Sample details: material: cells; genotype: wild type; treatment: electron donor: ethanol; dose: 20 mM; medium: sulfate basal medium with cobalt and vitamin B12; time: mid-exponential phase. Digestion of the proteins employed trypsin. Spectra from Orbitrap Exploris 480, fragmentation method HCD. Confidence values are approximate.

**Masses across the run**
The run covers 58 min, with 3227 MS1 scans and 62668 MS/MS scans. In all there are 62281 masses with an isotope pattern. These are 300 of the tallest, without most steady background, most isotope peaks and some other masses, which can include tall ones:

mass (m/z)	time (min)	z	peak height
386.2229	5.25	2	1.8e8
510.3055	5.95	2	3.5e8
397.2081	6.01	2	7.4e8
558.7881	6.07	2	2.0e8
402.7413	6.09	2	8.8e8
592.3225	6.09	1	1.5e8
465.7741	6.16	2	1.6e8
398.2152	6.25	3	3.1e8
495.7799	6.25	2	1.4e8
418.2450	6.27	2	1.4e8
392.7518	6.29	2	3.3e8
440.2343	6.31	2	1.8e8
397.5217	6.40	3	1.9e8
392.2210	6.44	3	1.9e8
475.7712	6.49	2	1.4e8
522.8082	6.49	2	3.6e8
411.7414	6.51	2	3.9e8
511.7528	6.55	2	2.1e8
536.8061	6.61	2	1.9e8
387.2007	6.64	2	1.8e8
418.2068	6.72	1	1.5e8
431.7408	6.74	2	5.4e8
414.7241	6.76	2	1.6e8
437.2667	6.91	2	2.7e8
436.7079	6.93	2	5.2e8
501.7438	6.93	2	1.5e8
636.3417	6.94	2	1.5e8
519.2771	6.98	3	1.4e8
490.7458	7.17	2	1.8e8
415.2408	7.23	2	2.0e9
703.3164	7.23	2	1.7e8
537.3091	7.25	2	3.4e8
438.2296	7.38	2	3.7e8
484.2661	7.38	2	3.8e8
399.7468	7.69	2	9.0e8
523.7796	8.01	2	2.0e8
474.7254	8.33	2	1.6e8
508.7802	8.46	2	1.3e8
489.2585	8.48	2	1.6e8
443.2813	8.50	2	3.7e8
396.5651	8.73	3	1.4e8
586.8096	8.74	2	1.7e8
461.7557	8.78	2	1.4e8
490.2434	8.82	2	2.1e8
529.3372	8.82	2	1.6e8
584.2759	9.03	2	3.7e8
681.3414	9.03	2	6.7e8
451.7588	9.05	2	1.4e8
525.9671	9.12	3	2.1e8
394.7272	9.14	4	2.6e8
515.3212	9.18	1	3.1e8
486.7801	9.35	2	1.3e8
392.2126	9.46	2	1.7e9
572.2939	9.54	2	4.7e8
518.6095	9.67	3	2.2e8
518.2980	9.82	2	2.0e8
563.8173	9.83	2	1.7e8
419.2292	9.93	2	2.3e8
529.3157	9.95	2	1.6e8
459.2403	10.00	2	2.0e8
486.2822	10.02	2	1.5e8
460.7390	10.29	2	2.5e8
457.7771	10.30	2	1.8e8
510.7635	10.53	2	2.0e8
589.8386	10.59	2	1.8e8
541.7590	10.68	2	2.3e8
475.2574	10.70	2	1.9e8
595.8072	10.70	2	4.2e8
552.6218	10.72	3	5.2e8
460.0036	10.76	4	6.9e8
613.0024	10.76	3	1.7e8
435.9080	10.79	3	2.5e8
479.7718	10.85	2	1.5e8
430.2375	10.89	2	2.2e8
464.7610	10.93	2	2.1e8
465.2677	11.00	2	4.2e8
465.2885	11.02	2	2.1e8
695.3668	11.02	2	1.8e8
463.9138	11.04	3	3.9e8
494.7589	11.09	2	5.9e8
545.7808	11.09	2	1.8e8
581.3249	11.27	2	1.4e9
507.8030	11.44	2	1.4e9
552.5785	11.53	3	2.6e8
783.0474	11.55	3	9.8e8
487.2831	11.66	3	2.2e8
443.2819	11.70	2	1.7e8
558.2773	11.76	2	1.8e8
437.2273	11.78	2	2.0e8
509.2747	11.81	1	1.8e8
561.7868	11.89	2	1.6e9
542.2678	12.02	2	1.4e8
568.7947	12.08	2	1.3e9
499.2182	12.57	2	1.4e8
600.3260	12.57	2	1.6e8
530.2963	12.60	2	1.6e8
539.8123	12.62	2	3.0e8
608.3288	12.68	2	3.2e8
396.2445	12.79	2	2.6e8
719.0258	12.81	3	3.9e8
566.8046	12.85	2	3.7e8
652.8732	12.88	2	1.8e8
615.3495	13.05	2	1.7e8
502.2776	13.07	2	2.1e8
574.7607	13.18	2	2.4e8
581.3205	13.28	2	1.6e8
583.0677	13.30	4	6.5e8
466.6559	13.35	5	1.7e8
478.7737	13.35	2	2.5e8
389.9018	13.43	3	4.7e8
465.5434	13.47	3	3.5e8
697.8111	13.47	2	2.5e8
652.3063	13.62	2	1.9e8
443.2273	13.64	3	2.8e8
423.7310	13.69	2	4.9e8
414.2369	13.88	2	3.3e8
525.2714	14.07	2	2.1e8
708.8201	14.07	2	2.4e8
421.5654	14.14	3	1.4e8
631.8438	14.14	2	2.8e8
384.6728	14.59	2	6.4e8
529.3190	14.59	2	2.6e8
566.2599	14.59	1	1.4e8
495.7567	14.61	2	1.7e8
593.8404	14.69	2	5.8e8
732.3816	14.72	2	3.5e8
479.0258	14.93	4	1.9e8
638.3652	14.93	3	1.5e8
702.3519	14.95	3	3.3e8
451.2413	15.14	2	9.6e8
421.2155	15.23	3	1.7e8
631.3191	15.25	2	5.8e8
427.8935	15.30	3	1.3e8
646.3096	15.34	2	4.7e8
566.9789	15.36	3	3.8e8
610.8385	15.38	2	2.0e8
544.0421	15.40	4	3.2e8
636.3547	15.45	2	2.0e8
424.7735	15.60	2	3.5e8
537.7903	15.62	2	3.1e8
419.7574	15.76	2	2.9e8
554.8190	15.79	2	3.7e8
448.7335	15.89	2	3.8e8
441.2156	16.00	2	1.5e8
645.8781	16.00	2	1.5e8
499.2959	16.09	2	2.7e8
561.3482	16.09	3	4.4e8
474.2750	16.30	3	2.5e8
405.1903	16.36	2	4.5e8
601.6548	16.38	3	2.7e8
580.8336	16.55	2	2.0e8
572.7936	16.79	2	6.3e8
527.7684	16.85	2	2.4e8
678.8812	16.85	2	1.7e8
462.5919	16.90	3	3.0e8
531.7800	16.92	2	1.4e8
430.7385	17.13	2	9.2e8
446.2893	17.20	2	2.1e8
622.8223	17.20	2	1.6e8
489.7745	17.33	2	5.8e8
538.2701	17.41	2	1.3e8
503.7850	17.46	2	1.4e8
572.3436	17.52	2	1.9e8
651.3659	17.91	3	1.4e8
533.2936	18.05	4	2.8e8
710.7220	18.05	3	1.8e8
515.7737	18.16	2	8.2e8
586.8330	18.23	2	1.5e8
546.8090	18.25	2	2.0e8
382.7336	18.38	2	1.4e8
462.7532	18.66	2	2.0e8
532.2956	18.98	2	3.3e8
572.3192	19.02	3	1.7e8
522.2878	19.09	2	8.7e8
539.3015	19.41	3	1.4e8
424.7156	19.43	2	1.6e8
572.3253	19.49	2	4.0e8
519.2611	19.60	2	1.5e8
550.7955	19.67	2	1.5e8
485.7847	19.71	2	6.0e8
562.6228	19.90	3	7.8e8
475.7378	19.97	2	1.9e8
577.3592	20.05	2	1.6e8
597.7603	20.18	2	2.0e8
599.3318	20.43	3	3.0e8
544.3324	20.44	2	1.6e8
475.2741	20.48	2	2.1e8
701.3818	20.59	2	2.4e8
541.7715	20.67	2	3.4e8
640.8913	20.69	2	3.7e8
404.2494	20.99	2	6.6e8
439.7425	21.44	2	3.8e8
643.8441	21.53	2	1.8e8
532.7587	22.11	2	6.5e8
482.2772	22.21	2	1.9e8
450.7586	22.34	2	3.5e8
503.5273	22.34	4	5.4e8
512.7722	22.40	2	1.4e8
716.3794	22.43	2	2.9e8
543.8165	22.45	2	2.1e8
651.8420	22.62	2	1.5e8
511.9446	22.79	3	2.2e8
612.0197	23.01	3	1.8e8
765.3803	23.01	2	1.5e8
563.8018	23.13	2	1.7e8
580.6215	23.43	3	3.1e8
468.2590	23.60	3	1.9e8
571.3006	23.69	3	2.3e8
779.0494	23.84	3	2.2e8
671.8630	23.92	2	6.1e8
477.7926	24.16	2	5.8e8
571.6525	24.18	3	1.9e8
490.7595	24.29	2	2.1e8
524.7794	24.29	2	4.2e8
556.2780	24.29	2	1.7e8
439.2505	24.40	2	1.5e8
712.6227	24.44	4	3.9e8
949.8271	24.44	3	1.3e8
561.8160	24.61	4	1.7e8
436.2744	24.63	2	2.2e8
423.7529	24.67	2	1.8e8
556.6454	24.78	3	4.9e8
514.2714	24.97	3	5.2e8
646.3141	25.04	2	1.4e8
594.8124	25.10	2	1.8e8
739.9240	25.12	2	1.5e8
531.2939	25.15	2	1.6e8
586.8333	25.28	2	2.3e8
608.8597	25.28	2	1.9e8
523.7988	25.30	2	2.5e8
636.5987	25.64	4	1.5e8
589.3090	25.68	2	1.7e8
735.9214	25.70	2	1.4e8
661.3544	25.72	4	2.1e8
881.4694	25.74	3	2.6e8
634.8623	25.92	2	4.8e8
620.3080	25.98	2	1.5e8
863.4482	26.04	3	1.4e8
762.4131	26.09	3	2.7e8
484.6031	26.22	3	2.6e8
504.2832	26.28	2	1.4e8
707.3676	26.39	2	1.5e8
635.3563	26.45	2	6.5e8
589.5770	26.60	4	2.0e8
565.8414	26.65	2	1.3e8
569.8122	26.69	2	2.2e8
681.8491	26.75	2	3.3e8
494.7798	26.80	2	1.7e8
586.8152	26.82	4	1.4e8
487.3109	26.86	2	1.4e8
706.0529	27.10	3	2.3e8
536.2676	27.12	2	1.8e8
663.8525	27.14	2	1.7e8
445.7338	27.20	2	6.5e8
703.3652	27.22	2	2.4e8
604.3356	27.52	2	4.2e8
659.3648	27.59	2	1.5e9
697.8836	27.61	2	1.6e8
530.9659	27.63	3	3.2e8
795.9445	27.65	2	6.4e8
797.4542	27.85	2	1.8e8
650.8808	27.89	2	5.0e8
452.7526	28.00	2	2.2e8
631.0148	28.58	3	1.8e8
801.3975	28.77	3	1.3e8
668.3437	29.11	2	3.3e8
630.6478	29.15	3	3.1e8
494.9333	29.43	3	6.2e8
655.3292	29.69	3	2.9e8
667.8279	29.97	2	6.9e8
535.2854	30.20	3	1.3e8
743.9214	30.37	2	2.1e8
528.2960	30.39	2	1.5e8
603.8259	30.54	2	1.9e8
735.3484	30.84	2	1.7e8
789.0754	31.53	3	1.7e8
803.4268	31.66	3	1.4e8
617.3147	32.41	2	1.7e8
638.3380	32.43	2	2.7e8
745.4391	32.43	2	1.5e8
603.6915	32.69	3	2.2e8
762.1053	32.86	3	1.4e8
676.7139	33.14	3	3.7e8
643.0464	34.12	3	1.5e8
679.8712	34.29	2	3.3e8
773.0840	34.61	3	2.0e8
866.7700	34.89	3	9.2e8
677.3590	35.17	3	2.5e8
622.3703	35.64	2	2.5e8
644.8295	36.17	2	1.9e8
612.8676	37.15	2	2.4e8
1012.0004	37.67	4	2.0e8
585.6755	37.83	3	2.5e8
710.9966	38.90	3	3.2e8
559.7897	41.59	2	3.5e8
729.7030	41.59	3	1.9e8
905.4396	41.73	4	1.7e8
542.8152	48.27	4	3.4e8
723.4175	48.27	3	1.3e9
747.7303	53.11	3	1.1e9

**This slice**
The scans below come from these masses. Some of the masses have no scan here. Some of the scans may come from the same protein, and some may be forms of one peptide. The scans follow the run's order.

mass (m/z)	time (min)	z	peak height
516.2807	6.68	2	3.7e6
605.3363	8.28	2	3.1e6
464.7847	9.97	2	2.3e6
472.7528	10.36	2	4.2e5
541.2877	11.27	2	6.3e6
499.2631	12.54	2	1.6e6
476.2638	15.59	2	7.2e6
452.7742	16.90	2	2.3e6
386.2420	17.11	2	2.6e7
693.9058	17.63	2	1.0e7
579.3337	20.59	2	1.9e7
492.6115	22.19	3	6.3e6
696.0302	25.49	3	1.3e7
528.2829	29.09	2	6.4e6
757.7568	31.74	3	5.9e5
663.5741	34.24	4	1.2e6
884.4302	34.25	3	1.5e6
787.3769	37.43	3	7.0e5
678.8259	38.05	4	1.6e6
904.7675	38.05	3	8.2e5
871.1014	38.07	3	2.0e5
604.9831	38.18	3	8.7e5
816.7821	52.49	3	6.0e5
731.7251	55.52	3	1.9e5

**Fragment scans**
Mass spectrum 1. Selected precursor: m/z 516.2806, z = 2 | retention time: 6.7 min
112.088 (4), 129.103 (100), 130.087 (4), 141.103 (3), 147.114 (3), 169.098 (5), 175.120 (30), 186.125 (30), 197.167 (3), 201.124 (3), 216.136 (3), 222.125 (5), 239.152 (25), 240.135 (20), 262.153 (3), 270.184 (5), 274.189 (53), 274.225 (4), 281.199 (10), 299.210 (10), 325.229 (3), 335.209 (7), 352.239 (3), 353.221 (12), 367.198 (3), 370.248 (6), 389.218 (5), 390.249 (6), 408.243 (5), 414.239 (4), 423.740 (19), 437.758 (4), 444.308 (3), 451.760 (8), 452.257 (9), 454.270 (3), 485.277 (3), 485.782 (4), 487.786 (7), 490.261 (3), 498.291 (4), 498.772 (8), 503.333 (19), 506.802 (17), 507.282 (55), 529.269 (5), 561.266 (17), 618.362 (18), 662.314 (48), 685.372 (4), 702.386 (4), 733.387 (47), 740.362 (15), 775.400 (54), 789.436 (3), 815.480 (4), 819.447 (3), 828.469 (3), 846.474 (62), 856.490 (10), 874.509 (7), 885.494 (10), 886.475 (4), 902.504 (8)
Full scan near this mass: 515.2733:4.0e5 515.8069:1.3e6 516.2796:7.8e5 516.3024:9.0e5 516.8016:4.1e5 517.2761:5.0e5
Assignments: 175.120 [y1 +R]; 274.189 [y2 +V]; 389.218 [y3 +D]; 561.266 [y5 +GD]; 662.314 [y6 +T]; 775.400 [y7 +L]; 370.248 [b3 +QKL]; 886.475 [y8-17]; 239.152 [b2-18]; 240.135 [b2-17]; 352.239 [b3-18]; 353.221 [b3-17]; 454.270 [b4-17]; 740.362 [b7-18]; 112.088 [imm. R-17]
ID: QKLTGDDVR, very high

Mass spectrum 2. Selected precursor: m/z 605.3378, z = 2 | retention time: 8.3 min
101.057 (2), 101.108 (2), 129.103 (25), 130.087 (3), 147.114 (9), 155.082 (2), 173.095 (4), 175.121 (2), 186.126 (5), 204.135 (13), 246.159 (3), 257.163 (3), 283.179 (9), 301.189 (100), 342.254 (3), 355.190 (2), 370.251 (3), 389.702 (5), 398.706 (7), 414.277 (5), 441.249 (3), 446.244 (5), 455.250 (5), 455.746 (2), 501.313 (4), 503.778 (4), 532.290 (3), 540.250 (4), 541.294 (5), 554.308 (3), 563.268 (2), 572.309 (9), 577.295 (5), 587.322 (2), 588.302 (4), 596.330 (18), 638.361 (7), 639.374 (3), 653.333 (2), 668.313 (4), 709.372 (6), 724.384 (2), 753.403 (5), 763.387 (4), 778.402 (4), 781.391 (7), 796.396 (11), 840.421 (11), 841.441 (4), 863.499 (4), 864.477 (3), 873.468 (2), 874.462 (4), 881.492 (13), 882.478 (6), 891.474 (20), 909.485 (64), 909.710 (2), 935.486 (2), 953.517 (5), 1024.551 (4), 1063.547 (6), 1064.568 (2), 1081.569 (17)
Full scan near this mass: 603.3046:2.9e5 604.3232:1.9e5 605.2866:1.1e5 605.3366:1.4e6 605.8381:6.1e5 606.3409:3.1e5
Assignments: 147.114 [y1 +K]; 204.135 [y2 +G]; 301.189 [y3 +P]; 414.277 [y4 +L]; 501.313 [y5 +S]; 638.361 [y6 +H]; 753.403 [y7 +D]; 840.421 [y8 +S]; 953.517 [y9 +L]; 1024.551 [y10 +A]; 1081.569 [y11 +G]; 541.294 [y11^2]; 186.126 [b2 +KG]; 257.163 [b3 +A]; 370.251 [b4 +L]; 572.309 [b6 +SD]; 709.372 [b7 +H]; 355.190 [b7^2]; 796.396 [b8 +S]; 398.706 [b8^2]; 909.485 [b9 +L]; 455.250 [b9^2]; 503.778 [b10^2 +P]; 1063.547 [b11 +G]; 532.290 [b11^2]; 129.103 [y1-18]; 130.087 [y1-17]; 283.179 [y3-18]; 935.486 [y9-18]; 1064.568 [y11-17]; 554.308 [b6-18]; 778.402 [b8-18]; 389.702 [b8-18^2]; 891.474 [b9-18]; 446.244 [b9-18^2]; 101.108 [a1]; 342.254 [a4]; 881.492 [a9]; 596.330 [precursor-18^2]; 155.082 [internal PG]
ID: KGALSDHSLPGK, very high

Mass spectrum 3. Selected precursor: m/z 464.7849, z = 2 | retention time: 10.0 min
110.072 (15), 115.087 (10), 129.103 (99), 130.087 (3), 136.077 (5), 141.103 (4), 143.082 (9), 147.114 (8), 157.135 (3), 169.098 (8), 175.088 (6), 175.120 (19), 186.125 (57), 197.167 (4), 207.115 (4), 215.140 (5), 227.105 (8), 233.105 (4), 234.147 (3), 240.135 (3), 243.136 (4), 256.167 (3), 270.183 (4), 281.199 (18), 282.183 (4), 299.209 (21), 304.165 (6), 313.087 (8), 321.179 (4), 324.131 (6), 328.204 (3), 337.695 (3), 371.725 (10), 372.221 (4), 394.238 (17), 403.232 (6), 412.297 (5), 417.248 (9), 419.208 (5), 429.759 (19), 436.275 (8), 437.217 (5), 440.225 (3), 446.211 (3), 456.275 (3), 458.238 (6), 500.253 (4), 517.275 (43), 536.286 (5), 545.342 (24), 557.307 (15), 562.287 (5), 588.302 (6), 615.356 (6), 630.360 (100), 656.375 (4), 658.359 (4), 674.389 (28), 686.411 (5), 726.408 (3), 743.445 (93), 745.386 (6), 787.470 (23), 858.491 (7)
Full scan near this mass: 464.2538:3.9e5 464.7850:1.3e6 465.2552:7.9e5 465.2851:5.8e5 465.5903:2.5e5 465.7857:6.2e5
Assignments: 175.120 [y1 +R]; 304.165 [y2 +E]; 403.232 [y3 +V]; 517.275 [y4 +N]; 630.360 [y5 +L]; 743.445 [y6 +I]; 436.275 [y7^2 +K]; 186.125 [b2 +GK]; 299.209 [b3 +I]; 412.297 [b4 +L]; 500.253 [y4-17]; 169.098 [b2-17]; 281.199 [b3-18]; 282.183 [b3-17]; 456.275 [precursor-17^2]
ID: GKILNVER, very high
Further peaks fit a co-eluting peptide: AALEKLER, charge 2, m/z 465.28; its peaks: 143.082 [b2]; 256.167 [b3]; 417.248 [y3]; 545.342 [y4]; 674.389 [y5]; 787.470 [y6]

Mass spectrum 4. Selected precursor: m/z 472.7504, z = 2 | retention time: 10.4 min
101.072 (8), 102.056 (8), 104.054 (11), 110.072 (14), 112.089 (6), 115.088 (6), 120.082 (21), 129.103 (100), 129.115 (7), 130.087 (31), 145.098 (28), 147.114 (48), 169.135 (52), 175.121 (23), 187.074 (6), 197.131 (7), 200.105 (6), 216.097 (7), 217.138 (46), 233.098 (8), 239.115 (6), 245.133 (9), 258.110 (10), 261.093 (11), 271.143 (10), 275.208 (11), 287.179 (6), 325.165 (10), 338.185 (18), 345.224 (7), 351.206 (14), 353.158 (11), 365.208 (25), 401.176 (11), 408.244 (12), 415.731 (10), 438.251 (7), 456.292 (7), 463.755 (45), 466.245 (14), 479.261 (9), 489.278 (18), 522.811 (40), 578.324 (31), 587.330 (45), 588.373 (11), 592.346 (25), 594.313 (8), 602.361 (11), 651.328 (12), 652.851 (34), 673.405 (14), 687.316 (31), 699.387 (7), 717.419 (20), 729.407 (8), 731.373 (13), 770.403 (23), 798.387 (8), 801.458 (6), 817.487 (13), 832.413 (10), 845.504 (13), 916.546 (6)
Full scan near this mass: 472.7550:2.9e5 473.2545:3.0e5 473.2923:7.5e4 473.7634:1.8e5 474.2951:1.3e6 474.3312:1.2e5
Assignments: 147.114 [y1 +K]; 351.206 [y3 +GF]; 479.261 [y4 +Q]; 592.346 [y5 +L]; 729.407 [y6 +H]; 365.208 [y6^2]; 415.731 [y7^2 +T]; 216.097 [b3 +GGT]; 353.158 [b4 +H]; 466.245 [b5 +L]; 651.328 [b7 +QG]; 798.387 [b8 +F]; 129.103 [y1-18]; 130.087 [y1-17]; 325.165 [a4]; 438.251 [a5]; 463.755 [precursor-18^2]; 101.072 [imm. Q]; 110.072 [imm. H]; 120.082 [imm. F]
ID: GGTHLQGFK, high

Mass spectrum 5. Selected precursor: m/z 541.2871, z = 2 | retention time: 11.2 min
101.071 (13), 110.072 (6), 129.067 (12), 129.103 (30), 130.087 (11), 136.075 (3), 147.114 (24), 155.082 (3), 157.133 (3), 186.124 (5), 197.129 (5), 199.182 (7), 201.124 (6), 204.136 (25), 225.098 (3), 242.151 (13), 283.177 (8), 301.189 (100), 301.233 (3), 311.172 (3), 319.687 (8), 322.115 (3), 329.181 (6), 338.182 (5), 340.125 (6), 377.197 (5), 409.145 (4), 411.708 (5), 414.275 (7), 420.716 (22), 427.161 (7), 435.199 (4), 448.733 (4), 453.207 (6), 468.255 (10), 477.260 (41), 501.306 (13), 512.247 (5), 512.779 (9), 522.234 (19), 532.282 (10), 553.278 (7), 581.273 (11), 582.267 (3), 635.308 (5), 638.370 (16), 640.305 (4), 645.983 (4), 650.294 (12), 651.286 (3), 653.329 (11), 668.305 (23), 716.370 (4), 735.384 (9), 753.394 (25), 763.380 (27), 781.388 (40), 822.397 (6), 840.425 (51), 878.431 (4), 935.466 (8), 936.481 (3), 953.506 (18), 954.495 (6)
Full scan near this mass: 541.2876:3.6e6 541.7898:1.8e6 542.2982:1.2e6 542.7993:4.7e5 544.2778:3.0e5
Compared with scan 2, this peptide measures about 128.10 Da lighter. Recurring here: scan 2's y2, y3, y4, y5, y6, y7, y8 and y9. Moved by the same mass: that scan's b3 to 129.067 (b2 here), b4 to 242.151 (b3 here), b7 to 581.273 (b6 here), b8 to 668.305 (b7 here), b9 to 781.388 (b8 here).
Assignments: 147.114 [y1 +K]; 204.136 [y2 +G]; 301.189 [y3 +P]; 414.275 [y4 +L]; 501.306 [y5 +S]; 638.370 [y6 +H]; 319.687 [y6^2]; 753.394 [y7 +D]; 377.197 [y7^2]; 840.425 [y8 +S]; 420.716 [y8^2]; 953.506 [y9 +L]; 477.260 [y9^2]; 512.779 [y10^2 +A]; 129.067 [b2 +GA]; 242.151 [b3 +L]; 329.181 [b4 +S]; 581.273 [b6 +DH]; 668.305 [b7 +S]; 781.388 [b8 +L]; 935.466 [b10 +PG]; 129.103 [y1-18]; 130.087 [y1-17]; 186.124 [y2-18]; 283.177 [y3-18]; 735.384 [y7-18]; 411.708 [y8-18^2]; 936.481 [y9-17]; 468.255 [y9-18^2]; 311.172 [b4-18]; 650.294 [b7-18]; 763.380 [b8-18]; 101.071 [a2]; 553.278 [a6]; 640.305 [a7]; 532.282 [precursor-18^2]; 155.082 [internal PG]; 201.124 [internal LS]; 225.098 [internal HS]; 322.115 [internal SDH-18]; 338.182 [internal HSL]; 340.125 [internal SDH]; 427.161 [internal SDHS]; 110.072 [imm. H]
ID: GALSDHSLPGK, very high

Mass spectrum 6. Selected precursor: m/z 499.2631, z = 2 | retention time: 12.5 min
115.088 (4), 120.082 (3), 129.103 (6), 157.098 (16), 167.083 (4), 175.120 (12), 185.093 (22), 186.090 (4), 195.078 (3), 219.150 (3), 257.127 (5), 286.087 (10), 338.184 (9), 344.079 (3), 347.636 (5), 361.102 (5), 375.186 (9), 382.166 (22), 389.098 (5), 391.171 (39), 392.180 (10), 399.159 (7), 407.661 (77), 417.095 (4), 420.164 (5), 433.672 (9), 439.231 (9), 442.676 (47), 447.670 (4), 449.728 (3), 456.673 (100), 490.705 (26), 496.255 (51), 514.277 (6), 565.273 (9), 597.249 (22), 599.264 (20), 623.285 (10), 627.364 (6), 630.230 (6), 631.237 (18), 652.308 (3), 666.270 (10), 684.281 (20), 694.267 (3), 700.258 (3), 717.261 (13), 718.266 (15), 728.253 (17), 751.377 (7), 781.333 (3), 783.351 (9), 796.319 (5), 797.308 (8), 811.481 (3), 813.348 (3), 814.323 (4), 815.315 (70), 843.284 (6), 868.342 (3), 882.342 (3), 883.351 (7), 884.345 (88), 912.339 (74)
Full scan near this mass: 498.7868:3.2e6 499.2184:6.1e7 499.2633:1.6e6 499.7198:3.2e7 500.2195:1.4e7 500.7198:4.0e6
Assignments: 175.120 [y1 +R]; 623.285 [y5]; 751.377 [y6 +K]; 449.728 [y7^2 +F]; 219.150 [a2]; 120.082 [imm. F]
ID: VFKGDFER, high

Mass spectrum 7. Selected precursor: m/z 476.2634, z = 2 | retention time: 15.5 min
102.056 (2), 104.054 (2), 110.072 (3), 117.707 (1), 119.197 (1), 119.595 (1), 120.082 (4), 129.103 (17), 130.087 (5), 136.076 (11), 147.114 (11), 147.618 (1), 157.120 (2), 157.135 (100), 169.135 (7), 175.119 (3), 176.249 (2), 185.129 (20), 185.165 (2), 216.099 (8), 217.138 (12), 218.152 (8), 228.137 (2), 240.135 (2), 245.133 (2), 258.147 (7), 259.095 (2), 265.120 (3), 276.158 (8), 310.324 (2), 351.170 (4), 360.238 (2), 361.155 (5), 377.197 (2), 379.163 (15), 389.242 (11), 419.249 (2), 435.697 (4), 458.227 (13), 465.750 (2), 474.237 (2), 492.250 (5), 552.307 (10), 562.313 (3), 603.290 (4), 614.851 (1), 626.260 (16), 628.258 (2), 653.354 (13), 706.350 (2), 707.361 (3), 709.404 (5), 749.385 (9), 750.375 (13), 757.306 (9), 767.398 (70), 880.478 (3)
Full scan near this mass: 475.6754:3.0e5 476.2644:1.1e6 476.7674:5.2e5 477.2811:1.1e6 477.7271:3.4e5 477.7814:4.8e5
Assignments: 147.114 [y1 +K]; 276.158 [y2 +E]; 389.242 [y3 +I]; 552.307 [y4 +Y]; 653.354 [y5 +T]; 767.398 [y6 +N]; 880.478 [y7 +I]; 185.129 [b2 +AI]; 129.103 [y1-18]; 130.087 [y1-17]; 258.147 [y2-18]; 749.385 [y6-18]; 750.375 [y6-17]; 157.135 [a2]; 216.099 [internal NT]; 228.137 [internal IN]; 265.120 [internal TY]; 361.155 [internal NTY-18]; 379.163 [internal NTY]; 492.250 [internal INTY]; 102.056 [imm. E]; 136.076 [imm. Y]
ID: AINTYIEK, very high

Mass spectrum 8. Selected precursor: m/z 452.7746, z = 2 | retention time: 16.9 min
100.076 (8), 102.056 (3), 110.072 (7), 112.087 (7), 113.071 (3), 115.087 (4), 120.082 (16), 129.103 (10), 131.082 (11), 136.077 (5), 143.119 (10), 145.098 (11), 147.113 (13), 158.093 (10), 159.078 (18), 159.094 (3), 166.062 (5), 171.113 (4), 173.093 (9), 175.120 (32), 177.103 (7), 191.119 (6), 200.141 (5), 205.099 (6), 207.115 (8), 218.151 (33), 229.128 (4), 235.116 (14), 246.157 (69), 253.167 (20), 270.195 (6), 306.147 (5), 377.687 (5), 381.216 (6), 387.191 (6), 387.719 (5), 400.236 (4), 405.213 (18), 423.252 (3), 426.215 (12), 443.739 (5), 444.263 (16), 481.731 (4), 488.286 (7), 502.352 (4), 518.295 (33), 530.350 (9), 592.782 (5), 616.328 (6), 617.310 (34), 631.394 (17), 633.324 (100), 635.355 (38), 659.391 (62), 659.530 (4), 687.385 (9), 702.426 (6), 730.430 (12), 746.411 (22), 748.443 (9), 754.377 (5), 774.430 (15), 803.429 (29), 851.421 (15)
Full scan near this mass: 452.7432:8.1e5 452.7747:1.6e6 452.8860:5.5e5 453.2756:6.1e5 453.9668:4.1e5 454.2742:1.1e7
Assignments: 175.120 [y1 +R]; 246.157 [y2 +A]; 488.286 [y4 +LE]; 635.355 [y5 +F]; 270.195 [b2 +IR]; 530.350 [b4 +FL]; 659.391 [b5 +E]; 730.430 [b6 +A]; 158.093 [y1-17]; 229.128 [y2-17]; 774.430 [y6-17]; 387.719 [y6-17^2]; 253.167 [b2-17]; 400.236 [b3-17]; 502.352 [a4]; 631.394 [a5]; 444.263 [precursor-17^2]; 102.056 [imm. E]; 112.087 [imm. R-17]; 120.082 [imm. F]
ID: IRFLEAR, very high
Further peaks fit a co-eluting peptide: TGIDLTER, charge 2, m/z 452.74; its peaks: 159.078 [b2]; 387.191 [b4]; 405.213 [y3]; 518.295 [y4]; 633.324 [y5]; 746.411 [y6]; 803.429 [y7]

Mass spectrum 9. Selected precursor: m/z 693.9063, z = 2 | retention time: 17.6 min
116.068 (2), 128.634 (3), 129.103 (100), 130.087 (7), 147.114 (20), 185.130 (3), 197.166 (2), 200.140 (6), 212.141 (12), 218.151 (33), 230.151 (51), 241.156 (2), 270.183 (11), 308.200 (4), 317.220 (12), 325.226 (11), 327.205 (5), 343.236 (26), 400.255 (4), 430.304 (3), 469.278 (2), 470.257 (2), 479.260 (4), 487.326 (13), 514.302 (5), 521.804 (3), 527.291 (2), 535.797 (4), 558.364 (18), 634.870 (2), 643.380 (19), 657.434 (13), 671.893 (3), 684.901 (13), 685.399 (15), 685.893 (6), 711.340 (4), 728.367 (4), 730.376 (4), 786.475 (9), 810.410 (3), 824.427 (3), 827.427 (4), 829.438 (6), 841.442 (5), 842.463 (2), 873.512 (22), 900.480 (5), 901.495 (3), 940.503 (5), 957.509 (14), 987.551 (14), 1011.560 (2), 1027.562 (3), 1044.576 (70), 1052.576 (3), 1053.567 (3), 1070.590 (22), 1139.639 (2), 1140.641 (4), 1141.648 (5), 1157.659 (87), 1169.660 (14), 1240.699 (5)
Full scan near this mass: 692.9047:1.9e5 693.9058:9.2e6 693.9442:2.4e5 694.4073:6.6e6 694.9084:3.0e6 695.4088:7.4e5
Assignments: 147.114 [y1 +K]; 218.151 [y2 +A]; 317.220 [y3 +V]; 430.304 [y4 +L]; 487.326 [y5 +G]; 558.364 [y6 +A]; 657.434 [y7 +V]; 786.475 [y8 +E]; 873.512 [y9 +S]; 987.551 [y10 +N]; 1044.576 [y11 +G]; 1157.659 [y12 +L]; 643.380 [y13^2 +K]; 230.151 [b2 +TK]; 343.236 [b3 +L]; 400.255 [b4 +G]; 514.302 [b5 +N]; 730.376 [b7 +SE]; 900.480 [b9 +VA]; 957.509 [b10 +G]; 479.260 [b10^2]; 1070.590 [b11 +L]; 535.797 [b11^2]; 1169.660 [b12 +V]; 1240.699 [b13 +A]; 129.103 [y1-18]; 130.087 [y1-17]; 200.140 [y2-18]; 1139.639 [y12-18]; 1140.641 [y12-17]; 634.870 [y13-17^2]; 212.141 [b2-18]; 325.226 [b3-18]; 1052.576 [b11-18]; 1053.567 [b11-17]; 684.901 [precursor-18^2]; 270.183 [internal GLV]; 685.399 [precursor-18^2 M+1]; 1141.648 [y12-17 M+1]
ID: TKLGNSEVAGLVAK, very high

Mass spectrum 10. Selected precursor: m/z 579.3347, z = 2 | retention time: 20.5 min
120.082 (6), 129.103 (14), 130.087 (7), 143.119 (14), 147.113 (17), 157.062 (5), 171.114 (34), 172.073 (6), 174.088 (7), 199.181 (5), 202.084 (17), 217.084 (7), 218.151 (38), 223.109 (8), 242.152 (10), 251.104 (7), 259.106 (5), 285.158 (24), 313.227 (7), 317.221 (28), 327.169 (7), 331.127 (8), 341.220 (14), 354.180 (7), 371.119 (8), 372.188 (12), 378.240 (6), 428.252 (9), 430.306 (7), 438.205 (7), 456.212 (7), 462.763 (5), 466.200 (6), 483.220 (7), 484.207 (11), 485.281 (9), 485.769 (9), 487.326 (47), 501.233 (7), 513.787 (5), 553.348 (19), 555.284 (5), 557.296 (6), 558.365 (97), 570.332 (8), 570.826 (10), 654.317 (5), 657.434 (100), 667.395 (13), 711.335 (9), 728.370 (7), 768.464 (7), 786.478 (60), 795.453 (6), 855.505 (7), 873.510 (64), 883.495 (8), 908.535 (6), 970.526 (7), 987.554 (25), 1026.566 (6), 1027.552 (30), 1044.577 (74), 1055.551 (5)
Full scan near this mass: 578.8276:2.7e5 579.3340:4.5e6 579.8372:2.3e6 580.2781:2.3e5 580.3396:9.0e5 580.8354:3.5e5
Compared with scan 9, this peptide measures about 229.14 Da lighter. The peaks in common include scan 9's y4, y5, y6, y7, y8, y9, y10 and y11. Moved by the same mass: that scan's b4 to 171.114 (b2 here), b5 to 285.158 (b3 here), b7 to 501.233 (b5 here).
Assignments: 147.113 [y1 +K]; 218.151 [y2 +A]; 317.221 [y3 +V]; 430.306 [y4 +L]; 487.326 [y5 +G]; 558.365 [y6 +A]; 657.434 [y7 +V]; 786.478 [y8 +E]; 873.510 [y9 +S]; 987.554 [y10 +N]; 1044.577 [y11 +G]; 171.114 [b2 +LG]; 285.158 [b3 +N]; 372.188 [b4 +S]; 501.233 [b5 +E]; 129.103 [y1-18]; 130.087 [y1-17]; 768.464 [y8-18]; 855.505 [y9-18]; 428.252 [y9-18^2]; 970.526 [y10-17]; 485.769 [y10-17^2]; 1026.566 [y11-18]; 1027.552 [y11-17]; 513.787 [y11-18^2]; 354.180 [b4-18]; 483.220 [b5-18]; 484.207 [b5-17]; 654.317 [b7-17]; 711.335 [b8-17]; 143.119 [a2]; 570.332 [precursor-18^2]; 570.826 [precursor-17^2]; 172.073 [internal GN]; 174.088 [internal NS-28]; 202.084 [internal NS]; 217.084 [internal SE]; 242.152 [internal AGL]; 259.106 [internal GNS]; 331.127 [internal NSE]; 341.220 [internal VAGL]
ID: LGNSEVAGLVAK, very high

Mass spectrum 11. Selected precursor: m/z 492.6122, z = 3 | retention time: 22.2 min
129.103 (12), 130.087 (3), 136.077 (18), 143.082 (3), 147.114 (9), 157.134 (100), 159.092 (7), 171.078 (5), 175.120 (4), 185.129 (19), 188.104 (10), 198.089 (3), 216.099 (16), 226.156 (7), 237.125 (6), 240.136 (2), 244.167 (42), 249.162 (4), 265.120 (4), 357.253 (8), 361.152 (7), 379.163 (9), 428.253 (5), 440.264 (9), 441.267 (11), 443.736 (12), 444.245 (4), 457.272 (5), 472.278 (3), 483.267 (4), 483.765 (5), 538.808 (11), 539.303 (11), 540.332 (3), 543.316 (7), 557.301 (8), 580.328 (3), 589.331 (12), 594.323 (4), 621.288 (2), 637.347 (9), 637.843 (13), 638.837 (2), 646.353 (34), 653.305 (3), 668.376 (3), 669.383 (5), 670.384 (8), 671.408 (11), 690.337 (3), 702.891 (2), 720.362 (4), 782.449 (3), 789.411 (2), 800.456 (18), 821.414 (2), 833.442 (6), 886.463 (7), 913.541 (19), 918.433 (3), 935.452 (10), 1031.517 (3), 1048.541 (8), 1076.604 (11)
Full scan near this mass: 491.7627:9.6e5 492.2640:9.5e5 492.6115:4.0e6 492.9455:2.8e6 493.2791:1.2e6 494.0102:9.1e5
Relative to scan 7, this peptide measures about 524.30 Da heavier. Recurring here: scan 7's b2 and y1. Moved by the same mass: that scan's y2 to 800.456 (y7 here), y3 to 913.541 (y8 here), y4 to 1076.604 (y9 here).
Assignments: 147.114 [y1 +K]; 244.167 [y2 +P]; 357.253 [y3 +I]; 472.278 [y4 +D]; 543.316 [y5 +A]; 671.408 [y6 +K]; 800.456 [y7 +E]; 913.541 [y8 +I]; 457.272 [y8^2]; 1076.604 [y9 +Y]; 538.808 [y9^2]; 589.331 [y10^2 +T]; 646.353 [y11^2 +N]; 702.891 [y12^2 +I]; 185.129 [b2 +AI]; 129.103 [y1-18]; 130.087 [y1-17]; 226.156 [y2-18]; 782.449 [y7-18]; 580.328 [y10-18^2]; 637.347 [y11-18^2]; 637.843 [y11-17^2]; 157.134 [a2]; 188.104 [internal NT-28]; 198.089 [internal NT-18]; 216.099 [internal NT]; 237.125 [internal TY-28]; 265.120 [internal TY]; 361.152 [internal NTY-18]; 379.163 [internal NTY]; 428.253 [internal KADI]; 136.077 [imm. Y]
ID: AINTYIEKADIPK, very high

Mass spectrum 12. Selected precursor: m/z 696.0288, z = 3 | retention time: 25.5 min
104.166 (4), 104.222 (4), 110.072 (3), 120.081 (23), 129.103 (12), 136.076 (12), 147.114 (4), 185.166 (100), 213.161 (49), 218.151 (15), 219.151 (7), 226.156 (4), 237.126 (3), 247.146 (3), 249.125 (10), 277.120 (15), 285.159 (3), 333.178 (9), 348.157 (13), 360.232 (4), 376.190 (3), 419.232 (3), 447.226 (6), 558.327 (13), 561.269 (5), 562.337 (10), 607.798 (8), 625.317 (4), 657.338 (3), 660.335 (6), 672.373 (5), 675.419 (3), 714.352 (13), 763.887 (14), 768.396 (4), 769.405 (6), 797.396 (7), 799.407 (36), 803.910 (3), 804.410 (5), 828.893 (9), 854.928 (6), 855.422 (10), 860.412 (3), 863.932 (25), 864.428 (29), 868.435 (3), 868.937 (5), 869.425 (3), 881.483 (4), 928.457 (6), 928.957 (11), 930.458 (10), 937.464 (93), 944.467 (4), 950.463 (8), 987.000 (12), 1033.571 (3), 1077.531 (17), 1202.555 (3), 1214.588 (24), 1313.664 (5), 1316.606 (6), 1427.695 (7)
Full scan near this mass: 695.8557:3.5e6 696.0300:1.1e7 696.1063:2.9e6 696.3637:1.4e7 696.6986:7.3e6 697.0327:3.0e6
Assignments: 147.114 [y1 +K]; 218.151 [y2 +A]; 333.178 [y3 +D]; 558.327 [y5 +PK]; 672.373 [y6 +N]; 930.458 [y8 +EE]; 1077.531 [y9 +F]; 1214.588 [y10 +H]; 607.798 [y10^2]; 1313.664 [y11 +V]; 657.338 [y11^2]; 1427.695 [y12 +N]; 714.352 [y12^2]; 763.887 [y13^2 +V]; 799.407 [y14^2 +A]; 863.932 [y15^2 +E]; 937.464 [y16^2 +F]; 987.000 [y17^2 +V]; 213.161 [b2 +IV]; 360.232 [b3 +F]; 129.103 [y1-18]; 854.928 [y15-18^2]; 855.422 [y15-17^2]; 928.457 [y16-18^2]; 928.957 [y16-17^2]; 804.410 [b14-18^2]; 868.937 [b15-17^2]; 185.166 [a2]; 219.151 [internal VF-28]; 226.156 [internal PK]; 247.146 [internal VF]; 249.125 [internal FE-28]; 277.120 [internal FE]; 285.159 [internal AVN]; 348.157 [internal FEA]; 376.190 [internal VFE]; 447.226 [internal VFEA]; 110.072 [imm. H]; 120.081 [imm. F]; 864.428 [y15^2 M+1]
ID: IVFEAVNVHFEENPKDAK, very high

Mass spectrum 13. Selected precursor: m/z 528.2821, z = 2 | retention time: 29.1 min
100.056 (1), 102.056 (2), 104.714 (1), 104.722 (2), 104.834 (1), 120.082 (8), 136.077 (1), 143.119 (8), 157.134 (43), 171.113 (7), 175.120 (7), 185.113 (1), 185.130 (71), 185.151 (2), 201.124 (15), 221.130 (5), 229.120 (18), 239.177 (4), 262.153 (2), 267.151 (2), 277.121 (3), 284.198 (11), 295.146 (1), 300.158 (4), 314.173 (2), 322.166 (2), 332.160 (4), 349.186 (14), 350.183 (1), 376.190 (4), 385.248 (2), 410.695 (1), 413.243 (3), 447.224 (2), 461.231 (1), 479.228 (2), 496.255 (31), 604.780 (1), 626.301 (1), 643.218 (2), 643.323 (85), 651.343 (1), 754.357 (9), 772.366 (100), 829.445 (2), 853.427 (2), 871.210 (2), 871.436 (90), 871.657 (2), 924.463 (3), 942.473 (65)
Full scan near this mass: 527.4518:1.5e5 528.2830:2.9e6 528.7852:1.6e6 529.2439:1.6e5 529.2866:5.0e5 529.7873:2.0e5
Assignments: 175.120 [y1 +R]; 262.153 [y2 +S]; 349.186 [y3 +S]; 496.255 [y4 +F]; 643.323 [y5 +F]; 322.166 [y5^2]; 772.366 [y6 +E]; 871.436 [y7 +V]; 942.473 [y8 +A]; 185.130 [b2 +IA]; 284.198 [b3 +V]; 413.243 [b4 +E]; 332.160 [y3-17]; 479.228 [y4-17]; 626.301 [y5-17]; 754.357 [y6-18]; 853.427 [y7-18]; 924.463 [y8-18]; 157.134 [a2]; 385.248 [a4]; 143.119 [internal AV-28]; 171.113 [internal AV]; 201.124 [internal VE-28]; 229.120 [internal VE]; 267.151 [internal FF-28]; 277.121 [internal EF]; 295.146 [internal FF]; 300.158 [internal AVE]; 376.190 [internal VEF]; 447.224 [internal AVEF]; 102.056 [imm. E]; 120.082 [imm. F]
ID: IAVEFFSSR, very high

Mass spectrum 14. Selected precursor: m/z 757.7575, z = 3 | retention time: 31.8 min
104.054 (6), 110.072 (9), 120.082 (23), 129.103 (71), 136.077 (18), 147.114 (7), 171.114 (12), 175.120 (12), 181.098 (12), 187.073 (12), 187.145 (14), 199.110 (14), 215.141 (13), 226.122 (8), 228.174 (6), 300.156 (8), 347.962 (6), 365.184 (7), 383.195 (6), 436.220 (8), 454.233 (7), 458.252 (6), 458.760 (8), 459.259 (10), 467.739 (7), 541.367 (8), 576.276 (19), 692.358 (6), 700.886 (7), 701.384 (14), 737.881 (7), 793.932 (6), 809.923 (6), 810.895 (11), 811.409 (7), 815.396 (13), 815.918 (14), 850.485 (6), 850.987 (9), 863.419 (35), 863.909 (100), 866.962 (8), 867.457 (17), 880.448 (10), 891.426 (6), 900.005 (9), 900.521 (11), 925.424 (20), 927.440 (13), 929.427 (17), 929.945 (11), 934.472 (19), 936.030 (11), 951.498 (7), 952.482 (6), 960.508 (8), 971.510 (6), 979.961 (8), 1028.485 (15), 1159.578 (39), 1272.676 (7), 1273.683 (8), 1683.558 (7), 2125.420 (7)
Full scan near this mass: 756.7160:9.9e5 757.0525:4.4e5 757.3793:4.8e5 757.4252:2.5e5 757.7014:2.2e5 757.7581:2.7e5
Assignments: 147.114 [y1 +K]; 934.472 [y8]; 467.739 [y8^2]; 1159.578 [y10 +PQ]; 1272.676 [y11 +L]; 700.886 [y12^2 +K]; 793.932 [y14^2 +SV]; 850.485 [y15^2 +I]; 900.005 [y16^2 +V]; 187.073 [b2 +EG]; 300.156 [b3 +L]; 129.103 [y1-18]; 692.358 [y12-17^2]; 383.195 [b4-18]; 454.233 [b5-18]; 120.082 [imm. F]; 701.384 [y12^2 M+1]; 850.987 [y15^2 M+1]; 1273.683 [y11 M+1]
ID: EGLTAVISVKLPQPQFEGQTK isolated at M+1, very high

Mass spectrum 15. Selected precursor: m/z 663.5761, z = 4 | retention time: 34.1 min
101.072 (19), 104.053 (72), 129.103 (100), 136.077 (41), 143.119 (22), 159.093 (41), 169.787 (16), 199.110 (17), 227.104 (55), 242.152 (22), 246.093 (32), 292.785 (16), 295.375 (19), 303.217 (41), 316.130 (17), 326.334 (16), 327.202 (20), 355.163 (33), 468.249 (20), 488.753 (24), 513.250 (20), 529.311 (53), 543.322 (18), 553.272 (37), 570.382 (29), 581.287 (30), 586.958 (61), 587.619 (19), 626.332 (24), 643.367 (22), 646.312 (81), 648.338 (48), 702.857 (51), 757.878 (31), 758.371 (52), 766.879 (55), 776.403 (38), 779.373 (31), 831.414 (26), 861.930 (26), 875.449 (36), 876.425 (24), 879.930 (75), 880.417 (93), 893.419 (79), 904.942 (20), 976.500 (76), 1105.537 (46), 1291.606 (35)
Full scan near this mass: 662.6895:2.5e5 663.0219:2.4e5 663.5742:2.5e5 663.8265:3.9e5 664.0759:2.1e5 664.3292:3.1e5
Assignments: 303.217 [y2 +KR]; 529.311 [y4 +PE]; 643.367 [y5 +N]; 875.449 [y7 +TM]; 976.500 [y8 +T]; 488.753 [y8^2]; 1105.537 [y9 +E]; 553.272 [y9^2]; 1291.606 [y10 +W]; 646.312 [y10^2]; 702.857 [y11^2 +L]; 766.879 [y12^2 +Q]; 831.414 [y13^2 +E]; 879.930 [y14^2 +P]; 586.958 [y14^3]; 648.338 [b6]; 779.373 [b7 +M]; 893.419 [b8 +N]; 626.332 [y5-17]; 757.878 [y12-18^2]; 758.371 [y12-17^2]; 880.417 [b15-17^2]; 199.110 [internal PE-28]; 227.104 [internal PE]; 242.152 [internal QL]; 246.093 [internal MN]; 316.130 [internal WE]; 355.163 [internal PEQ]; 468.249 [internal PEQL]; 101.072 [imm. Q]; 104.053 [imm. M]; 136.077 [imm. Y]; 159.093 [imm. W]
ID: YKGLGEMNPEQLWETTMNPEKR, very high

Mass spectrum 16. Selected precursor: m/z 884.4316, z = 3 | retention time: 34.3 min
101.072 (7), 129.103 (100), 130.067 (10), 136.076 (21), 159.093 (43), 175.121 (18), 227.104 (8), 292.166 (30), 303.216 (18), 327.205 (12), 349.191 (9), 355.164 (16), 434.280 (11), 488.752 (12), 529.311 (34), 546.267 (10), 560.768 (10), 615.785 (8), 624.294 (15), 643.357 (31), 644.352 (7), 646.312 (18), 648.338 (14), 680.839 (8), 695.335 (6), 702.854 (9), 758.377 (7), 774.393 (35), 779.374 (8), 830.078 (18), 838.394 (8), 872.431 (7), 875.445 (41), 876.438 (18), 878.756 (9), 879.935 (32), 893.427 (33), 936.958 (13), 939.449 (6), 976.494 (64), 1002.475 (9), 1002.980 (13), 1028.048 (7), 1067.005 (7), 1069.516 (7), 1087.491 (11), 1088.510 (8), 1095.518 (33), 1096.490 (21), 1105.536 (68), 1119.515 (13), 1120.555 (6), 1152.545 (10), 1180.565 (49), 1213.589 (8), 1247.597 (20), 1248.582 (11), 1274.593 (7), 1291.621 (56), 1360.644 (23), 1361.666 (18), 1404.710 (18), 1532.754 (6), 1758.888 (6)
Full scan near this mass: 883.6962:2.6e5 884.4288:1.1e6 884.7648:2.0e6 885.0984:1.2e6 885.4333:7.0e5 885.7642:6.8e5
Same neutral mass as scan 15, in a different charge state and at about the same time. Recurring here: scan 15's y7, y8, y8^2, y9, y10, y10^2, y11^2 and y14^2.
Assignments: 175.121 [y1 +R]; 303.216 [y2 +K]; 529.311 [y4 +PE]; 643.357 [y5 +N]; 774.393 [y6 +M]; 875.445 [y7 +T]; 976.494 [y8 +T]; 488.752 [y8^2]; 1105.536 [y9 +E]; 1291.621 [y10 +W]; 646.312 [y10^2]; 1404.710 [y11 +L]; 702.854 [y11^2]; 1532.754 [y12 +Q]; 1758.888 [y14 +PE]; 879.935 [y14^2]; 936.958 [y15^2 +N]; 1002.475 [y16^2 +M]; 1067.005 [y17^2 +E]; 1095.518 [y18^2 +G]; 1180.565 [y20^2 +GL]; 830.078 [y21^3 +K]; 292.166 [b2 +YK]; 349.191 [b3 +G]; 648.338 [b6 +LGE]; 779.374 [b7 +M]; 893.427 [b8 +N]; 1119.515 [b10 +PE]; 1247.597 [b11 +Q]; 624.294 [b11^2]; 1360.644 [b12 +L]; 680.839 [b12^2]; 838.394 [b14^2 +WE]; 939.449 [b16^2 +TT]; 1088.510 [y9-17]; 1274.593 [y10-17]; 758.377 [y12-17^2]; 615.785 [b11-17^2]; 878.756 [precursor-17^3]; 227.104 [internal PE]; 355.164 [internal PEQ]; 101.072 [imm. Q]; 136.076 [imm. Y]; 159.093 [imm. W]; 1002.980 [y16^2 M+1]
ID: YKGLGEMNPEQLWETTMNPEKR, very high

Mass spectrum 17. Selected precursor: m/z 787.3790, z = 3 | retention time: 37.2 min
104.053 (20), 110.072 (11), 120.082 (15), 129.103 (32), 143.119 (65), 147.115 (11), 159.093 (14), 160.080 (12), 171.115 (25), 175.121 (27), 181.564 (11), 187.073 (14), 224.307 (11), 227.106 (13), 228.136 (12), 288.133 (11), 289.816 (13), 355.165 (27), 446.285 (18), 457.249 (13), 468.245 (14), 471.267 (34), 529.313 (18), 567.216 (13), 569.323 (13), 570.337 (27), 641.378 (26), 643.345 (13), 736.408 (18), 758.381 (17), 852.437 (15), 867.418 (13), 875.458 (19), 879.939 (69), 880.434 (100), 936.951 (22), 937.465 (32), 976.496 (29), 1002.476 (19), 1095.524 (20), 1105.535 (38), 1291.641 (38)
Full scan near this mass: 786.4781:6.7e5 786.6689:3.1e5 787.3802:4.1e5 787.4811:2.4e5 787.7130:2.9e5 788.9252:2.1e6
Against scan 16, this peptide measures about 291.16 Da lighter. Shared peaks include that scan's y4, y7, y8, y9, y14^2, y15^2, y16^2 and y18^2.
Assignments: 175.121 [y1 +R]; 529.313 [y4 +PEK]; 875.458 [y7 +TMN]; 976.496 [y8 +T]; 1105.535 [y9 +E]; 879.939 [y14^2]; 936.951 [y15^2 +N]; 1002.476 [y16^2 +M]; 1095.524 [y18^2 +GE]; 171.115 [b2 +GL]; 228.136 [b3 +G]; 758.381 [y12-17^2]; 143.119 [a2]; 355.165 [internal PEQ]; 104.053 [imm. M]; 159.093 [imm. W]; 880.434 [y14^2 M+1]
ID: GLGEMNPEQLWETTMNPEKR, very high

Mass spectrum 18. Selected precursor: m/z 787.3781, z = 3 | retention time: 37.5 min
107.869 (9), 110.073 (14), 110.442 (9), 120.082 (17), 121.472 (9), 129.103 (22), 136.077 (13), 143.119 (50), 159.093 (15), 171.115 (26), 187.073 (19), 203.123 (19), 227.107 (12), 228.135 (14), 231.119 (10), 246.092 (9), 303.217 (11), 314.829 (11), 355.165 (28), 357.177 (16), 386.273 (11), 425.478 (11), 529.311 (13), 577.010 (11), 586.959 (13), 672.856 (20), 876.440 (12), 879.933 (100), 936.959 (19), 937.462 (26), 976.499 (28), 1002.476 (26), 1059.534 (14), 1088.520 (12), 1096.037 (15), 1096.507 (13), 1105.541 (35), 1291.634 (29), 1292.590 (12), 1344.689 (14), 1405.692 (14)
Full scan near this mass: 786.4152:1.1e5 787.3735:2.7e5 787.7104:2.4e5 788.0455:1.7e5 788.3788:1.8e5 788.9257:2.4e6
The same precursor as scan 17 and at about the same time. Recurring here: that scan's b2, b3, y4, y8, y9, y14^2, y15^2 and y16^2.
Assignments: 303.217 [y2 +KR]; 529.311 [y4 +PE]; 976.499 [y8]; 1105.541 [y9 +E]; 1291.634 [y10 +W]; 879.933 [y14^2]; 936.959 [y15^2 +N]; 1002.476 [y16^2 +M]; 171.115 [b2 +GL]; 228.135 [b3 +G]; 357.177 [b4 +E]; 1088.520 [y9-17]; 143.119 [a2]; 187.073 [internal GE]; 227.107 [internal PE]; 246.092 [internal MN]; 355.165 [internal PEQ]; 159.093 [imm. W]; 937.462 [y15^2 M+1]
ID: GLGEMNPEQLWETTMNPEKR, very high

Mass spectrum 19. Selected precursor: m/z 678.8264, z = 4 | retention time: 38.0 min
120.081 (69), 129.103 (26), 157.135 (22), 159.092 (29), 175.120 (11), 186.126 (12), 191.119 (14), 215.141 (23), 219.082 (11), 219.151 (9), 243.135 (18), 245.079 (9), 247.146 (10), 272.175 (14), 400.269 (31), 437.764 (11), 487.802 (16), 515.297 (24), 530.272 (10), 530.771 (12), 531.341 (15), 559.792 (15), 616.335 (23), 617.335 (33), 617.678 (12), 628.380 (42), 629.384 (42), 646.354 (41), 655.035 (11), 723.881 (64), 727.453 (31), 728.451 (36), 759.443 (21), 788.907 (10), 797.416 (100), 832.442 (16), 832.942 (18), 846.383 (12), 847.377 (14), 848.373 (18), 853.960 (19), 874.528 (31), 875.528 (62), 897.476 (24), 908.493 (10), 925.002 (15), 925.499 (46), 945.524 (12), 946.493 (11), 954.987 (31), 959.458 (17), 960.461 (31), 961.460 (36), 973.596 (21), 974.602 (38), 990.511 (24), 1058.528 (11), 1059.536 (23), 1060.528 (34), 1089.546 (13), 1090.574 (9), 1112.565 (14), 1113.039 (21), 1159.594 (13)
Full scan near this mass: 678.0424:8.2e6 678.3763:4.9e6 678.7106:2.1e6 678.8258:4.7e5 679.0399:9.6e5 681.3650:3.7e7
Assignments: 175.120 [y1 +R]; 559.792 [y9^2]; 616.335 [y10^2 +L]; 723.881 [y12^2 +SQ]; 797.416 [y13^2 +F]; 853.960 [y14^2 +I]; 897.476 [y15^2 +S]; 954.987 [y16^2 +D]; 990.511 [y17^2 +A]; 243.135 [b2 +IE]; 788.907 [y13-17^2]; 215.141 [a2]; 120.081 [imm. F]
ID: IEDMDEADSIFSQLMGEKVENRR, high
Further peaks fit a co-eluting peptide: ALGKDMDDLVVFVLDKPR, charge 3, m/z 677.71; its peaks: 272.175 [y2]; 400.269 [y3]; 515.297 [y4]; 628.380 [y5]; 727.453 [y6]; 959.458 [b9]; 1058.528 [b10]

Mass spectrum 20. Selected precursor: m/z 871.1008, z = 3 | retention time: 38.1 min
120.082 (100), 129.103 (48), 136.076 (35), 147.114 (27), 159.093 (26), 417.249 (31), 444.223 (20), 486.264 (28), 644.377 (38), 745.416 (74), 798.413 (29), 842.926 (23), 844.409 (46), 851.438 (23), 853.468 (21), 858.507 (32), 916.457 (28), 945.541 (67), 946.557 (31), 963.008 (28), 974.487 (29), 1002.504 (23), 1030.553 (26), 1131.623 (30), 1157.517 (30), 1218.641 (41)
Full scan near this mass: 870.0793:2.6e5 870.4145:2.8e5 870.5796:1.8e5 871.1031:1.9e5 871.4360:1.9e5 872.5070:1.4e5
Assignments: 417.249 [y3 +IER]; 644.377 [y5 +NL]; 745.416 [y6 +T]; 858.507 [y7 +L]; 945.541 [y8 +S]; 1218.641 [y11 +SGE]; 120.082 [imm. F]
ID: IGEDVSVASGETTFSGESLTNLIER, high

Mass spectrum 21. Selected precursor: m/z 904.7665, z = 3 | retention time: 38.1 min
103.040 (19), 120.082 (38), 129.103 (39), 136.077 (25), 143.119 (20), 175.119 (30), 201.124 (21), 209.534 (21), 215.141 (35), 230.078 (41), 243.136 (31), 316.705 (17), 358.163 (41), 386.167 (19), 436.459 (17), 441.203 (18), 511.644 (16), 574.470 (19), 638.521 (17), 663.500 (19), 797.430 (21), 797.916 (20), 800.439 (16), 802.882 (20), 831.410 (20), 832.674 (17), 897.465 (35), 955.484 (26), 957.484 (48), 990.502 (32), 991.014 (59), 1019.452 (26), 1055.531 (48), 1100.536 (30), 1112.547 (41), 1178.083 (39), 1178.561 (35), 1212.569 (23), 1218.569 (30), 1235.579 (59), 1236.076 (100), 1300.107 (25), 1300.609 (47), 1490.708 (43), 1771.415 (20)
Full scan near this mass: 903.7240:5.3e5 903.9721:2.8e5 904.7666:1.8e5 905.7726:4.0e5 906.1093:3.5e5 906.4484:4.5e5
The same neutral mass as scan 19, in a different charge state and at about the same time. The peaks in common include scan 19's b2, y1, y13^2, y15^2 and y17^2.
Assignments: 175.119 [y1 +R]; 797.430 [y13^2]; 897.465 [y15^2 +SI]; 990.502 [y17^2 +AD]; 1112.547 [y19^2 +DE]; 1178.083 [y20^2 +M]; 1235.579 [y21^2 +D]; 1300.107 [y22^2 +E]; 243.136 [b2 +IE]; 358.163 [b3 +D]; 215.141 [a2]; 120.082 [imm. F]; 1236.076 [y21^2 M+1]; 1300.609 [y22^2 M+1]
ID: IEDMDEADSIFSQLMGEKVENRR, high

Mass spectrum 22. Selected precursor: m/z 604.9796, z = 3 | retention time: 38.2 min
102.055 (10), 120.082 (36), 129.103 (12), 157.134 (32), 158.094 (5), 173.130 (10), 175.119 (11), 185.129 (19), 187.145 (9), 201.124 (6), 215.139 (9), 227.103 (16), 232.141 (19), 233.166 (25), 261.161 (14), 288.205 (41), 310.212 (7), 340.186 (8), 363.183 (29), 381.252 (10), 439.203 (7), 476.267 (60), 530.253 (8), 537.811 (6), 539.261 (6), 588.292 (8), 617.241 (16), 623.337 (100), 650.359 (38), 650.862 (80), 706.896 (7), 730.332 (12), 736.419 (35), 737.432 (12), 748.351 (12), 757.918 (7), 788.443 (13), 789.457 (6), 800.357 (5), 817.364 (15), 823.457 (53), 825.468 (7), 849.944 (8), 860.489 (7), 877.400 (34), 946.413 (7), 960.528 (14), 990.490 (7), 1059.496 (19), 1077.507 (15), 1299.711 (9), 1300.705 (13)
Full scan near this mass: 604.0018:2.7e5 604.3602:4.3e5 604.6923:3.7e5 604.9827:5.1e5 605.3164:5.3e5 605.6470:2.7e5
Assignments: 175.119 [y1 +R]; 232.141 [y2 +G]; 363.183 [y3 +M]; 476.267 [y4 +L]; 623.337 [y5 +F]; 736.419 [y6 +L]; 823.457 [y7 +S]; 261.161 [b2 +FI]; 748.351 [b6]; 877.400 [b7 +E]; 439.203 [b7^2]; 990.490 [b8 +L]; 1077.507 [b9 +S]; 539.261 [b9^2]; 158.094 [y1-17]; 1059.496 [b9-18]; 530.253 [b9-18^2]; 233.166 [a2]; 173.130 [internal LS-28]; 201.124 [internal LS]; 102.055 [imm. E]; 120.082 [imm. F]
ID: FIKDDEELSLFLMGR, very high

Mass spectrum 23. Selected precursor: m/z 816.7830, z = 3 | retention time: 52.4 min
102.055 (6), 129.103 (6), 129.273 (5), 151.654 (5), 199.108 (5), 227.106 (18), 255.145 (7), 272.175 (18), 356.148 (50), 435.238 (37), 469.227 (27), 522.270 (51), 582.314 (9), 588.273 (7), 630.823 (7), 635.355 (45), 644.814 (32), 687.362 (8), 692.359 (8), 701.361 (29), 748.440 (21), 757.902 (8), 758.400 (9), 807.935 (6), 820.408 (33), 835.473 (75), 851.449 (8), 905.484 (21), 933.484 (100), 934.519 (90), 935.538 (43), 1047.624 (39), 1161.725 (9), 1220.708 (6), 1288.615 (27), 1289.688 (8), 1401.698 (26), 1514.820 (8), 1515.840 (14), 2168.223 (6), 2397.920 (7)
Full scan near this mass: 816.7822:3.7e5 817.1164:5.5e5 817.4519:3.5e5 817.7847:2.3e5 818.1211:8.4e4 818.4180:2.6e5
Assignments: 272.175 [y2 +PR]; 435.238 [y3 +Y]; 522.270 [y4 +S]; 635.355 [y5 +L]; 748.440 [y6 +L]; 835.473 [y7 +S]; 1047.624 [y9 +LV]; 1515.840 [y13]; 820.408 [b8]; 933.484 [b9 +L]; 1288.615 [b12 +PEE]; 644.814 [b12^2]; 1401.698 [b13 +L]; 701.361 [b13^2]; 1514.820 [b14 +L]; 757.902 [b14^2]; 255.145 [y2-17]; 692.359 [b13-18^2]; 905.484 [a9]; 199.108 [internal PE-28]; 227.106 [internal PE]; 356.148 [internal PEE]; 582.314 [internal PEELL]; 102.055 [imm. E]; 758.400 [b14^2 M+1]
ID: VREAGSYGLPEELLVSLLSYPR, very high

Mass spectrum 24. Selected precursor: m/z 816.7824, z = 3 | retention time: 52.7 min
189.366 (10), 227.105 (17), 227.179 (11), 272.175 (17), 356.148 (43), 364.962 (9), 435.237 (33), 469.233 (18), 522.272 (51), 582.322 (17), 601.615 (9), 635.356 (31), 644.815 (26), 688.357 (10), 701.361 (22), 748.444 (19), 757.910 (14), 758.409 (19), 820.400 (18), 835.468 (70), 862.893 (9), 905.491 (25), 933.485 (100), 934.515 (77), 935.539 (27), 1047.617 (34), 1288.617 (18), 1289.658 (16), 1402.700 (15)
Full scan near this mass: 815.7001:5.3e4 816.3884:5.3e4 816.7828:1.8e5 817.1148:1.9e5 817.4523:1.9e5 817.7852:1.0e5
Same precursor as scan 23 and at about the same time. Recurring here: that scan's b14^2, y2, y3, y4, y5, y6, y7 and y9.
Assignments: 272.175 [y2 +PR]; 435.237 [y3 +Y]; 522.272 [y4 +S]; 635.356 [y5 +L]; 748.444 [y6 +L]; 835.468 [y7 +S]; 1047.617 [y9 +LV]; 820.400 [b8]; 933.485 [b9 +L]; 1288.617 [b12 +PEE]; 644.815 [b12^2]; 701.361 [b13^2 +L]; 757.910 [b14^2 +L]; 905.491 [a9]; 227.105 [internal PE]; 227.179 [internal LL]; 356.148 [internal PEE]; 469.233 [internal LPEE]; 758.409 [b14^2 M+1]
ID: VREAGSYGLPEELLVSLLSYPR, very high

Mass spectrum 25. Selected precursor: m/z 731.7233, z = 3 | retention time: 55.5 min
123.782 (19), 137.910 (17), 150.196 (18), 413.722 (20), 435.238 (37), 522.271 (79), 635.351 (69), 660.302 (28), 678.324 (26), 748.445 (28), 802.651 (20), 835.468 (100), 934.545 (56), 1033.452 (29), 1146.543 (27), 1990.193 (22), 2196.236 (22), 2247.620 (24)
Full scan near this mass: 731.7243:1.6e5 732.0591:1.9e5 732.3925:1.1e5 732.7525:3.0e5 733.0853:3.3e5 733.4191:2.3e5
Compared with scan 24, the neutral mass is about 255.18 Da lighter. The peaks in common include that scan's y3, y4, y5, y6 and y7. Moved by the same mass: scan 24's b9 to 678.324 (b7 here), b12 to 1033.452 (b10 here).
Assignments: 435.238 [y3 +YPR]; 522.271 [y4 +S]; 635.351 [y5 +L]; 748.445 [y6 +L]; 835.468 [y7 +S]; 934.545 [y8 +V]; 678.324 [b7]; 1033.452 [b10 +PEE]; 1146.543 [b11 +L]; 660.302 [b7-18]
ID: EAGSYGLPEELLVSLLSYPR, high

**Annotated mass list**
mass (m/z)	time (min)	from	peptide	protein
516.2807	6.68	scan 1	QKLTGDDVR	gyrB
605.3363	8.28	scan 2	KGALSDHSLPGK	gyrB
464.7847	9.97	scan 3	GKILNVER	gyrB
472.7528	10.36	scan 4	GGTHLQGFK	gyrB
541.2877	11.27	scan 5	GALSDHSLPGK	gyrB
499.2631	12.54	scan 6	VFKGDFER	gyrB
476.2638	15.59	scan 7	AINTYIEK	gyrB
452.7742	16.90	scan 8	IRFLEAR	gyrB
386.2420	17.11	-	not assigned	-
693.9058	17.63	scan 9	TKLGNSEVAGLVAK	gyrB
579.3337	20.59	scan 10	LGNSEVAGLVAK	gyrB
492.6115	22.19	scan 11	AINTYIEKADIPK	gyrB
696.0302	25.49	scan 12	IVFEAVNVHFEENPKDAK	gyrB
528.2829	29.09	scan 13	IAVEFFSSR	gyrB
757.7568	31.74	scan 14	EGLTAVISVKLPQPQFEGQTK isolated at M+1	gyrB
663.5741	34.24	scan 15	YKGLGEMNPEQLWETTMNPEKR	gyrB
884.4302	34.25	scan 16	YKGLGEMNPEQLWETTMNPEKR	gyrB
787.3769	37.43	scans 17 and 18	GLGEMNPEQLWETTMNPEKR	gyrB
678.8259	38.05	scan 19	IEDMDEADSIFSQLMGEKVENRR	gyrB
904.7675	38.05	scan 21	IEDMDEADSIFSQLMGEKVENRR	gyrB
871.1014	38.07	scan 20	IGEDVSVASGETTFSGESLTNLIER	gyrB
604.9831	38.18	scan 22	FIKDDEELSLFLMGR	gyrB
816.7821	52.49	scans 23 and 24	VREAGSYGLPEELLVSLLSYPR	gyrB
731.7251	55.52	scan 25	EAGSYGLPEELLVSLLSYPR	gyrB

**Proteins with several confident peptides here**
- Scans 1, 2, 3, 4, 5, 6, 7, 8, 9, 10, 11, 12, 13, 14, 15, 16, 17, 18, 19, 20, 21, 22, 23, 24 and 25: 21 peptides of DNA gyrase subunit B (gyrB, A0A4V0YQB4, Solidesulfovibrio carbinolicus). These scans cover residues 280-288, 294-306, 310-371, 397-408, 450-457, 547-623, 676-684, 739-760 and 767-789 of its 804 residues.